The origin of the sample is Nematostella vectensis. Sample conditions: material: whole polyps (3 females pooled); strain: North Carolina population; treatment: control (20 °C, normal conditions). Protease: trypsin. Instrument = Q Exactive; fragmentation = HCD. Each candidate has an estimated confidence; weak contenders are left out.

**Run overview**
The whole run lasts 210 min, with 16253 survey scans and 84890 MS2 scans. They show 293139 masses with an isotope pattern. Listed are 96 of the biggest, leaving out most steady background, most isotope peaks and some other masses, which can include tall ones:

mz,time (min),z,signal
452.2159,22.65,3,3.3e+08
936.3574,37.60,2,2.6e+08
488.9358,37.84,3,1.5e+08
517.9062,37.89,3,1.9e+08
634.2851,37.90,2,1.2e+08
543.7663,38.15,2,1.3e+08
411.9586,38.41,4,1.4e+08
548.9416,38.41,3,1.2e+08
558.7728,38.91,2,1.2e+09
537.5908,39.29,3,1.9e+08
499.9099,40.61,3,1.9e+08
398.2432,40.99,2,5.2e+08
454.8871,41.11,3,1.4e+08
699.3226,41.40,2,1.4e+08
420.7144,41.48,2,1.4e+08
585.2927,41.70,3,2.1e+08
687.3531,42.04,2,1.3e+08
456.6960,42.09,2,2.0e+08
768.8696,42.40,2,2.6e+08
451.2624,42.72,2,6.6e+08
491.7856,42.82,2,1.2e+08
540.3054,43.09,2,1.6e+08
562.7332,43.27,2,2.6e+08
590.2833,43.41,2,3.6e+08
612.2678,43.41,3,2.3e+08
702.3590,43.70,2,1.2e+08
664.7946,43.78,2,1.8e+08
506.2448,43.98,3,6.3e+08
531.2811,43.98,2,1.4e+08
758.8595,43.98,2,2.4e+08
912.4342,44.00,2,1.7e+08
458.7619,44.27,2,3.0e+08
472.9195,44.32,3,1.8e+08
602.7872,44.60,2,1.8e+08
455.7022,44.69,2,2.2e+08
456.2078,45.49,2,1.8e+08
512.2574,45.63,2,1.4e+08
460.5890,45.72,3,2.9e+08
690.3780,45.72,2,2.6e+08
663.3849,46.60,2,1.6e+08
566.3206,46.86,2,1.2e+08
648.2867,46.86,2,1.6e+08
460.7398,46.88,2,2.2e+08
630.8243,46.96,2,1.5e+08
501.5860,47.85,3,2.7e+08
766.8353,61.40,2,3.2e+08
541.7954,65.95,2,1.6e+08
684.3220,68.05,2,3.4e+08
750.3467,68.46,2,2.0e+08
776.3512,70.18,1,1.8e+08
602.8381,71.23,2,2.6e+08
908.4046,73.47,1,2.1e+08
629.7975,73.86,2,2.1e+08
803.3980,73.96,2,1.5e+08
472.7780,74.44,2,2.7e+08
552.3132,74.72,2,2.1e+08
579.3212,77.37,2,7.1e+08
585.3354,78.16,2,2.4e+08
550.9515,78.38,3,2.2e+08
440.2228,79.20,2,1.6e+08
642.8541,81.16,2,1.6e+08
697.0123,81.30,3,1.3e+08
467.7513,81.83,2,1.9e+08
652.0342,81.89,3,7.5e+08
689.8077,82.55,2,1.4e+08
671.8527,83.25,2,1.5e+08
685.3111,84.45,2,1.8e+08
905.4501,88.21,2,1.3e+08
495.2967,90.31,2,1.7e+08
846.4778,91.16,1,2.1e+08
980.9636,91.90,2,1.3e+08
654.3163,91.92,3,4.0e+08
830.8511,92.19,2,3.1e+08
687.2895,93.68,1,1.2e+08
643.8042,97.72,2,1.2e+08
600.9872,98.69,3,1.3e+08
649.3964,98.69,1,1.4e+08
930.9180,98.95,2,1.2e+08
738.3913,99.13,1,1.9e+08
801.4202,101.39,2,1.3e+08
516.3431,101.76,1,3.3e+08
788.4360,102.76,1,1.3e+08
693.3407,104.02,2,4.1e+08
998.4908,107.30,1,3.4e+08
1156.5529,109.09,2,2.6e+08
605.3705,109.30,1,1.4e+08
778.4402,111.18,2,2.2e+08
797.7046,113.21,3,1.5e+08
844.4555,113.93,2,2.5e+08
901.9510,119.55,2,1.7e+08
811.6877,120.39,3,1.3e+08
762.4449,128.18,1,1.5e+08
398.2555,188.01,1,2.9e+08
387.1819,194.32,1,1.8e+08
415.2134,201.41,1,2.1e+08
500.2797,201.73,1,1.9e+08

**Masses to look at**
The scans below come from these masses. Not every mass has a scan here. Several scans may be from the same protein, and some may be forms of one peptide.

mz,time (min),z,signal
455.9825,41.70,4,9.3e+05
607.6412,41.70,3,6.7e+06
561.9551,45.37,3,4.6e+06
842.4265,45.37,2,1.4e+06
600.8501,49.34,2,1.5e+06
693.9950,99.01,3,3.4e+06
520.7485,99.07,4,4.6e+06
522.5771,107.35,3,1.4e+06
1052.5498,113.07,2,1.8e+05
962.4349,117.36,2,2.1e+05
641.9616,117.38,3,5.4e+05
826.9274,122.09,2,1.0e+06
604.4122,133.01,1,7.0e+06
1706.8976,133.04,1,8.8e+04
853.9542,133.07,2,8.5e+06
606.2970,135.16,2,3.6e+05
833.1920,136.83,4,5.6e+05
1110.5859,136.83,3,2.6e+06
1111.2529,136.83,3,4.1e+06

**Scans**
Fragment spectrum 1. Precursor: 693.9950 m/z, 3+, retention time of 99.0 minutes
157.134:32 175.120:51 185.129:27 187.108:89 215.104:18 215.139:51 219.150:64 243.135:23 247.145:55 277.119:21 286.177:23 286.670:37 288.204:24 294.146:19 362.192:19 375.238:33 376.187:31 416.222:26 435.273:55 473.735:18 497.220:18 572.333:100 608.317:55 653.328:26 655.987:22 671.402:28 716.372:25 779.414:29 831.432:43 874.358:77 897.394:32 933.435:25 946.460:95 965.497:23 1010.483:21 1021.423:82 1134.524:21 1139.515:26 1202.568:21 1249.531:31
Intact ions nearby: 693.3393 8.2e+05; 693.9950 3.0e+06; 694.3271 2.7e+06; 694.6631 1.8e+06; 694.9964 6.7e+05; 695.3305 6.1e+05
Peptide: DVGSRDEDFIDC(cam)VHFIR (confidence 0.99)
Protein: Alanine--glyoxylate aminotransferase (NEMVEDRAFT_v1g170730, A7SHM7)
Assigned peaks: 175.120 y1 +R | 288.204 y2 +I | 435.273 y3 +F | 572.333 y4 +H | 286.670 y4 2+ | 671.402 y5 +V | 831.432 y6 +C(cam) | 416.222 y6 2+ | 946.460 y7 +D | 473.735 y7 2+ | 933.435 y15 2+ | 215.104 b2 +DV | 874.358 b8 | 1021.423 b9 +F | 1249.531 b11 +ID | 187.108 a2 | 376.187 internal DFI

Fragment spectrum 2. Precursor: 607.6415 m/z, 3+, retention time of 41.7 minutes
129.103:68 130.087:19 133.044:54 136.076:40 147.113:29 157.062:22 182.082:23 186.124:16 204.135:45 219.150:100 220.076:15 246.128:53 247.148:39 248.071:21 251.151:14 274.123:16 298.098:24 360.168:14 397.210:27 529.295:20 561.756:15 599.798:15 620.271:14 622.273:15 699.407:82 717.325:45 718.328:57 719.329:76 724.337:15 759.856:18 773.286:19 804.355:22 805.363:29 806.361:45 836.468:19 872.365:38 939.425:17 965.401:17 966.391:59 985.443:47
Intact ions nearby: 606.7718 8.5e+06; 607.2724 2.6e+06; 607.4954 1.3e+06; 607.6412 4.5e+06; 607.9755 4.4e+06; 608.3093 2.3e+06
Peptide: HC(cam)ETSTGVIHPVEAVGK (confidence 0.99)
Protein: Alanine--glyoxylate aminotransferase (NEMVEDRAFT_v1g170730, A7SHM7)
Assigned peaks: 147.113 y1 +K | 204.135 y2 +G | 699.407 y7 | 836.468 y8 +H | 298.098 b2 +HC(cam) | 773.286 b7 | 872.365 b8 +V | 985.443 b9 +I | 561.756 b10 2+ +H | 724.337 b13 2+ +PVE | 759.856 b14 2+ +A | 129.103 y1-H2O | 130.087 y1-NH3 | 186.124 y2-H2O | 397.210 internal PVEA | 133.044 immonium C(cam)

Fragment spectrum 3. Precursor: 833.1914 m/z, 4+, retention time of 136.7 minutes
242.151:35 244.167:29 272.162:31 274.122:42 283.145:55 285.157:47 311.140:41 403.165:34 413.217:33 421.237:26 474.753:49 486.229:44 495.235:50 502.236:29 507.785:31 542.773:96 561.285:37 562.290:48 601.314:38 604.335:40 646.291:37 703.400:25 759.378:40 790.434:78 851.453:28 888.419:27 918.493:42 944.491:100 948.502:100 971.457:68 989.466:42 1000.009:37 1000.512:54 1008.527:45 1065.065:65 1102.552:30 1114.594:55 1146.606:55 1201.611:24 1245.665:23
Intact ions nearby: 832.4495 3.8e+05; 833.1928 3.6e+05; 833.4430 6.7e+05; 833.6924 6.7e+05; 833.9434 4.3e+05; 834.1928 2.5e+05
Peptide: IC(cam)EVSGIETIVLQGEEAQKVDLQSVENTLK (confidence 0.99)
Protein: Alanine--glyoxylate aminotransferase (NEMVEDRAFT_v1g170730, A7SHM7)
Assigned peaks: 604.335 y5 | 703.400 y6 +V | 790.434 y7 +S | 918.493 y8 +Q | 1146.606 y10 +DL | 1245.665 y11 +V | 851.453 y15 2+ | 944.491 y17 2+ +GE | 1008.527 y18 2+ +Q | 1065.065 y19 2+ +L | 1114.594 y20 2+ +V | 274.122 b2 +IC(cam) | 403.165 b3 +E | 502.236 b4 +V | 646.291 b6 +SG | 759.378 b7 +I | 888.419 b8 +E | 989.466 b9 +T | 1102.552 b10 +I | 1201.611 b11 +V | 507.785 y9-NH3 2+ | 1000.009 y18-NH3 2+ | 971.457 b9-H2O | 242.151 internal LQ | 1000.512 y18-NH3 2+ iso1

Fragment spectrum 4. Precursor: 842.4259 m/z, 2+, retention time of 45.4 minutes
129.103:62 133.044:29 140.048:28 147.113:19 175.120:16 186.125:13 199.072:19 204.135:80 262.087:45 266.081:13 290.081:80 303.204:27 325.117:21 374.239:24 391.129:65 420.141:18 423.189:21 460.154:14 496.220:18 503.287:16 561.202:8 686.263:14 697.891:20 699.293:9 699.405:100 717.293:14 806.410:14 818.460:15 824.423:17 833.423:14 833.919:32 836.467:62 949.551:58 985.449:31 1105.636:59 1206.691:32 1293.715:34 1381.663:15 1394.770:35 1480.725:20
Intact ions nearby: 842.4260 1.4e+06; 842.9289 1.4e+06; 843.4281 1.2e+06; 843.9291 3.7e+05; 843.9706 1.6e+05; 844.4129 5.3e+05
Relative to scan 2, the neutral mass is about 137.07 Da lighter. Shared peaks include that scan's y1, y2, y7 and y8.
Peptide: C(cam)ETSTGVIHPVEAVGK (confidence 0.99)
Protein: Alanine--glyoxylate aminotransferase (NEMVEDRAFT_v1g170730, A7SHM7)
Assigned peaks: 147.113 y1 +K | 204.135 y2 +G | 303.204 y3 +V | 374.239 y4 +A | 503.287 y5 +E | 699.405 y7 +PV | 836.467 y8 +H | 949.551 y9 +I | 1105.636 y11 +GV | 1206.691 y12 +T | 1293.715 y13 +S | 1394.770 y14 +T | 697.891 y14 2+ | 290.081 b2 +C(cam)E | 391.129 b3 +T | 985.449 b9 | 1381.663 b13 | 1480.725 b14 +V | 129.103 y1-H2O | 186.125 y2-H2O | 818.460 y8-H2O | 460.154 b4-H2O | 561.202 b5-H2O | 717.293 b7-H2O | 133.044 a1 | 262.087 a2 | 833.423 precursor-H2O 2+ | 833.919 precursor-NH3 2+

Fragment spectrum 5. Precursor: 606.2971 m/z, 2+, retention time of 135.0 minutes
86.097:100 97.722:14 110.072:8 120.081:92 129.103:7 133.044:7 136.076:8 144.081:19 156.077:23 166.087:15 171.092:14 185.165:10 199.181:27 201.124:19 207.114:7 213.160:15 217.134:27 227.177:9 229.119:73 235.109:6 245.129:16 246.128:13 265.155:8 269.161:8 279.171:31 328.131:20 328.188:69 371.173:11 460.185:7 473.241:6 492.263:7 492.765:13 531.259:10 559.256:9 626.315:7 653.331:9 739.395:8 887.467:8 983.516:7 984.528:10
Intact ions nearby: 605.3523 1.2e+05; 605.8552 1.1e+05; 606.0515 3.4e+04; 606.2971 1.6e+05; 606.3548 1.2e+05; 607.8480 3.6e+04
Peptide: C(cam)IEGVPGFSFV (confidence 0.50); alternatively anything else (confidence 0.50)
Protein: Alanine--glyoxylate aminotransferase (NEMVEDRAFT_v1g170730, A7SHM7), if the peptide is right
Assigned peaks: 265.155 y2 +FV | 653.331 y6 | 460.185 b4 | 559.256 b5 +V | 133.044 a1 | 246.128 a2 | 531.259 a5 | 86.097 immonium L/I | 120.081 immonium F

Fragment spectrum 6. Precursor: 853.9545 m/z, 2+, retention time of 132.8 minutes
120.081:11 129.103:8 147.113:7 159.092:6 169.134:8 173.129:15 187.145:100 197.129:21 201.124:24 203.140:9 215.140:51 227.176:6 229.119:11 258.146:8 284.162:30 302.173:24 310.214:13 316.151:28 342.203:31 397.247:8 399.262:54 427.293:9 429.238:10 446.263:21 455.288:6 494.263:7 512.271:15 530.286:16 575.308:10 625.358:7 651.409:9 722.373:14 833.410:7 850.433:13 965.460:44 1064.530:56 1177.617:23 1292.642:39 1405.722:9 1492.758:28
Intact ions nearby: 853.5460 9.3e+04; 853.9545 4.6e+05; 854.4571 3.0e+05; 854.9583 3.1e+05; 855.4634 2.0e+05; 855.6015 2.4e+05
Peptide: TLSLDIVDQFEGLEK (confidence 0.99)
Protein: Alanine--glyoxylate aminotransferase (NEMVEDRAFT_v1g170730, A7SHM7)
Assigned peaks: 147.113 y1 +K | 446.263 y4 +GLE | 575.308 y5 +E | 722.373 y6 +F | 850.433 y7 +Q | 965.460 y8 +D | 1064.530 y9 +V | 1177.617 y10 +I | 1292.642 y11 +D | 1405.722 y12 +L | 1492.758 y13 +S | 215.140 b2 +TL | 302.173 b3 +S | 530.286 b5 +LD | 129.103 y1-H2O | 258.146 y2-H2O | 429.238 y4-NH3 | 833.410 y7-NH3 | 197.129 b2-H2O | 284.162 b3-H2O | 397.247 b4-H2O | 512.271 b5-H2O | 625.358 b6-H2O | 187.145 a2 | 173.129 internal LS-CO | 201.124 internal LS | 229.119 internal LD | 316.151 internal SLD | 342.203 internal LDI | 120.081 immonium F

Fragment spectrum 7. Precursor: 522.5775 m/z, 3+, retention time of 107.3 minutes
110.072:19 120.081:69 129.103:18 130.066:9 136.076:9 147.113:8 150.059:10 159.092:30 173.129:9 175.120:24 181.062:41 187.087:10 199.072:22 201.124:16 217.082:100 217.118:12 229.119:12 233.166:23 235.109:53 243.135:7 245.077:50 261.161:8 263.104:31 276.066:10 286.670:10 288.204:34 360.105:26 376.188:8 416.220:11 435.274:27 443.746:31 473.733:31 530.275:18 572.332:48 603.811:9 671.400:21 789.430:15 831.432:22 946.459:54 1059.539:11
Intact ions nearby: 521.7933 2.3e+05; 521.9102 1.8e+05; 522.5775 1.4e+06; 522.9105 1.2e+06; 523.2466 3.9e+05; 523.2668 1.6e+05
Compared with scan 1, this peptide measures about 514.25 Da lighter. The peaks in common include that scan's y3, y4, y4 2+, y5, y6, y6 2+, y7 and y7 2+. Shifted by that mass: scan 1's b8 to 360.105 (b3 here).
Peptide: DEDFIDC(cam)VHFIR (confidence 0.99)
Protein: Alanine--glyoxylate aminotransferase (NEMVEDRAFT_v1g170730, A7SHM7)
Assigned peaks: 175.120 y1 +R | 288.204 y2 +I | 435.274 y3 +F | 572.332 y4 +H | 286.670 y4 2+ | 671.400 y5 +V | 831.432 y6 +C(cam) | 416.220 y6 2+ | 946.459 y7 +D | 473.733 y7 2+ | 1059.539 y8 +I | 530.275 y8 2+ | 603.811 y9 2+ +F | 245.077 b2 +DE | 360.105 b3 +D | 217.082 a2 | 201.124 internal ID-CO | 229.119 internal ID | 233.166 internal FI-CO | 235.109 internal DF-CO | 261.161 internal FI | 263.104 internal DF | 276.066 internal DC(cam) | 376.188 internal DFI | 110.072 immonium H | 120.081 immonium F

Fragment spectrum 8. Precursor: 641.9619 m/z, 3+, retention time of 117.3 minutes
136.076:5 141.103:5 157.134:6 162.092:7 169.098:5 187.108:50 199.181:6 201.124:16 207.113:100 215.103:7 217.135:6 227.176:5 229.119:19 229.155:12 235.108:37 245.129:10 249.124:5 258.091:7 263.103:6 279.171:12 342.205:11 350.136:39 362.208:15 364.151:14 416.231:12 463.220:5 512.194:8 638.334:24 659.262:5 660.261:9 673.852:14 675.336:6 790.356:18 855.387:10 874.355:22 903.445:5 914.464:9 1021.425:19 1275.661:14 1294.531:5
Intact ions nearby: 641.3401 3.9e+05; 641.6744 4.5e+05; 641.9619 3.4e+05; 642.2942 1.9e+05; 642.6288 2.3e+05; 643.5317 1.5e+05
Against scan 1, the neutral mass is about 156.10 Da lighter. Shared peaks include scan 1's b2, b8 and b9. Shifted by that mass, divided by the ion's charge: that scan's y3 to 279.171 (y2 here), y4 to 416.231 (y3 here), y6 to 675.336 (y5 here), y7 to 790.356 (y6 here), y15 2+ to 855.387 (y14 2+ here).
Peptide: DVGSRDEDFIDC(cam)VHFI (confidence 0.90)
Protein: Alanine--glyoxylate aminotransferase (NEMVEDRAFT_v1g170730, A7SHM7)
Assigned peaks: 279.171 y2 +FI | 416.231 y3 +H | 675.336 y5 +C(cam)V | 790.356 y6 +D | 903.445 y7 +I | 855.387 y14 2+ | 215.103 b2 +DV | 874.355 b8 | 1021.425 b9 +F | 187.108 a2 | 512.194 internal DC(cam)VH

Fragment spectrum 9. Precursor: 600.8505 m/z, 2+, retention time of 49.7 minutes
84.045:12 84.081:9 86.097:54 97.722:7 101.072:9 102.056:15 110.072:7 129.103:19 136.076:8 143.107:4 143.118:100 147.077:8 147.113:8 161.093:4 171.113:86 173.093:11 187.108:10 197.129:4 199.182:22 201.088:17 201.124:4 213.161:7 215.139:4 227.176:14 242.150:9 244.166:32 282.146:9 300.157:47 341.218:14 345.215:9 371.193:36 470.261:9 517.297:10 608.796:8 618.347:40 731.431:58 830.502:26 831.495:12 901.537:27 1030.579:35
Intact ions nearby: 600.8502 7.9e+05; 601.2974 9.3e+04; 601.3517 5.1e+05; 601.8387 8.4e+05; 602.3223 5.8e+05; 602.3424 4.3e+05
Peptide: AVEAVITTATPK (confidence 0.99)
Protein: Alanine--glyoxylate aminotransferase (NEMVEDRAFT_v1g170730, A7SHM7)
Assigned peaks: 147.113 y1 +K | 244.166 y2 +P | 345.215 y3 +T | 517.297 y5 +TA | 618.347 y6 +T | 731.431 y7 +I | 830.502 y8 +V | 901.537 y9 +A | 1030.579 y10 +E | 171.113 b2 +AV | 300.157 b3 +E | 371.193 b4 +A | 470.261 b5 +V | 129.103 y1-H2O | 282.146 b3-H2O | 143.118 a2 | 173.093 internal TA | 197.129 internal IT-H2O | 201.088 internal EA | 213.161 internal VI | 215.139 internal IT | 84.045 immonium E-H2O | 84.081 immonium K-NH3 | 86.097 immonium L/I | 102.056 immonium E

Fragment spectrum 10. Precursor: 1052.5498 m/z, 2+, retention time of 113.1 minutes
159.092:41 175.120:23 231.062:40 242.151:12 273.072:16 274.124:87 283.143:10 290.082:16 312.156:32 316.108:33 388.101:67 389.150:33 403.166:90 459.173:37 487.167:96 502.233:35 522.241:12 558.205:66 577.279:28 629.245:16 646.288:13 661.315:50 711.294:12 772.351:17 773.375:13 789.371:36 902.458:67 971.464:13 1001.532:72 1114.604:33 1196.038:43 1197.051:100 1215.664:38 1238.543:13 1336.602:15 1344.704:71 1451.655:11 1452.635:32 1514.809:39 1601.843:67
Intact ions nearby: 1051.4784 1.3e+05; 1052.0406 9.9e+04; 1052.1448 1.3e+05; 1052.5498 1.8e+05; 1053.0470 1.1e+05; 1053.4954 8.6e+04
Peptide: IC(cam)EVSGIETIVLQGEEAQK with an M+1 precursor (confidence 0.99)
Protein: Alanine--glyoxylate aminotransferase (NEMVEDRAFT_v1g170730, A7SHM7)
Assigned peaks: 661.315 y6 | 789.371 y7 +Q | 902.458 y8 +L | 1001.532 y9 +V | 1114.604 y10 +I | 1215.664 y11 +T | 1344.704 y12 +E | 1514.809 y14 +GI | 1601.843 y15 +S | 274.124 b2 +IC(cam) | 403.166 b3 +E | 502.233 b4 +V | 646.288 b6 +SG | 772.351 y7-NH3 | 971.464 b9-H2O | 242.151 internal LQ | 290.082 internal C(cam)E | 389.150 internal C(cam)EV

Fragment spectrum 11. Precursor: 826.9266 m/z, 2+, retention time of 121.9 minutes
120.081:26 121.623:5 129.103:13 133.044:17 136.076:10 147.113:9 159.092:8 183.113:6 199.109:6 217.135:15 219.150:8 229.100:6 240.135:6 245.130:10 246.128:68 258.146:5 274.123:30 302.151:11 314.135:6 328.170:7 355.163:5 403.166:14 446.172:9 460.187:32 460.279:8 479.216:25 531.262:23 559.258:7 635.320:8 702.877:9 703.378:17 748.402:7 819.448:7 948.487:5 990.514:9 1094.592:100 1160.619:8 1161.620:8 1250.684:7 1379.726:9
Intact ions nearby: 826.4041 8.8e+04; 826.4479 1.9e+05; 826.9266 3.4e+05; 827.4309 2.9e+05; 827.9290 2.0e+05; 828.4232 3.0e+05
Peptide: C(cam)IEGVPGFSFVLAEK (confidence 0.90)
Protein: Alanine--glyoxylate aminotransferase (NEMVEDRAFT_v1g170730, A7SHM7)
Assigned peaks: 147.113 y1 +K | 460.279 y4 +LAE | 1094.592 y10 | 1250.684 y12 +GV | 1379.726 y13 +E | 274.123 b2 +C(cam)I | 403.166 b3 +E | 460.187 b4 +G | 559.258 b5 +V | 129.103 y1-H2O | 258.146 y2-H2O | 133.044 a1 | 246.128 a2 | 531.262 a5 | 302.151 internal PGF | 635.320 internal PGFSFV | 120.081 immonium F

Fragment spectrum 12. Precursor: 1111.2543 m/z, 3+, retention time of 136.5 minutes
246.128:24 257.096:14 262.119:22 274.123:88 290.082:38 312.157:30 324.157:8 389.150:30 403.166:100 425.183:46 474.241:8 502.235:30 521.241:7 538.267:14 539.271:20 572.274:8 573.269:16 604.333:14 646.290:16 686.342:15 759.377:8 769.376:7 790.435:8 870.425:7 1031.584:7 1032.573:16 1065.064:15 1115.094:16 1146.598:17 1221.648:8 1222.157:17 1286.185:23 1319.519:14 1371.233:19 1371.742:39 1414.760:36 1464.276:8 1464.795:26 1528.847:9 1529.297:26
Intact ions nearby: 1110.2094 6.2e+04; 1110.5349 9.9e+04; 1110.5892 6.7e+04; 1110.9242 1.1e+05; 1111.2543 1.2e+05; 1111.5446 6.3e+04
Peptide: IC(cam)EVSGIETIVLQGEEAQKVDLQSVENTLK with an M+2 precursor (confidence 0.90)
Protein: Alanine--glyoxylate aminotransferase (NEMVEDRAFT_v1g170730, A7SHM7)
Assigned peaks: 604.333 y5 | 790.435 y7 +SV | 1031.584 y9 +LQ | 1146.598 y10 +D | 1065.064 y19 2+ | 1286.185 y23 2+ | 1371.233 y25 2+ +GI | 1414.760 y26 2+ +S | 1464.276 y27 2+ +V | 274.123 b2 +IC(cam) | 403.166 b3 +E | 502.235 b4 +V | 646.290 b6 +SG | 759.377 b7 +I | 246.128 a2 | 474.241 a4 | 290.082 internal C(cam)E | 389.150 internal C(cam)EV | 1371.742 y25 2+ iso1

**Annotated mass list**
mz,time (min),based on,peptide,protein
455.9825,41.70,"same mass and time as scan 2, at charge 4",HC(cam)ETSTGVIHPVEAVGK,Alanine--glyoxylate aminotransferase (A7SHM7)
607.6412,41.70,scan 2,HC(cam)ETSTGVIHPVEAVGK,Alanine--glyoxylate aminotransferase (A7SHM7)
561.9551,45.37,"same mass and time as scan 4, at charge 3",C(cam)ETSTGVIHPVEAVGK,Alanine--glyoxylate aminotransferase (A7SHM7)
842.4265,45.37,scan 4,C(cam)ETSTGVIHPVEAVGK,Alanine--glyoxylate aminotransferase (A7SHM7)
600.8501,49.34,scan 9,AVEAVITTATPK,Alanine--glyoxylate aminotransferase (A7SHM7)
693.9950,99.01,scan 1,DVGSRDEDFIDC(cam)VHFIR,Alanine--glyoxylate aminotransferase (A7SHM7)
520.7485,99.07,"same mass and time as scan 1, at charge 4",DVGSRDEDFIDC(cam)VHFIR,Alanine--glyoxylate aminotransferase (A7SHM7)
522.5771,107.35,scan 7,DEDFIDC(cam)VHFIR,Alanine--glyoxylate aminotransferase (A7SHM7)
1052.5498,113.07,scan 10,IC(cam)EVSGIETIVLQGEEAQK with an M+1 precursor,Alanine--glyoxylate aminotransferase (A7SHM7)
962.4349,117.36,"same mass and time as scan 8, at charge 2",DVGSRDEDFIDC(cam)VHFI,Alanine--glyoxylate aminotransferase (A7SHM7)
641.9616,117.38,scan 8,DVGSRDEDFIDC(cam)VHFI,Alanine--glyoxylate aminotransferase (A7SHM7)
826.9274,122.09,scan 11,C(cam)IEGVPGFSFVLAEK,Alanine--glyoxylate aminotransferase (A7SHM7)
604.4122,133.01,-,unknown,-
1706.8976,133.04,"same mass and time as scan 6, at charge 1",TLSLDIVDQFEGLEK,Alanine--glyoxylate aminotransferase (A7SHM7)
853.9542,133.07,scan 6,TLSLDIVDQFEGLEK,Alanine--glyoxylate aminotransferase (A7SHM7)
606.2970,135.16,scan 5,C(cam)IEGVPGFSFV (only a guess),"Alanine--glyoxylate aminotransferase (A7SHM7), if the peptide is right"
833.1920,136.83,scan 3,IC(cam)EVSGIETIVLQGEEAQKVDLQSVENTLK,Alanine--glyoxylate aminotransferase (A7SHM7)
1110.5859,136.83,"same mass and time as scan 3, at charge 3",IC(cam)EVSGIETIVLQGEEAQKVDLQSVENTLK,Alanine--glyoxylate aminotransferase (A7SHM7)
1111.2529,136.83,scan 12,IC(cam)EVSGIETIVLQGEEAQKVDLQSVENTLK with an M+2 precursor,Alanine--glyoxylate aminotransferase (A7SHM7)

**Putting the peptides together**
- Scans 1, 2, 3, 4, 6, 7, 8, 9, 10, 11 and 12: 10 peptides of Alanine--glyoxylate aminotransferase (NEMVEDRAFT_v1g170730, A7SHM7). These scans cover residues 73-89, 115-126, 146-175, 187-203, 244-258 and 270-284 of its 423 residues. Scan 5 may belong here too.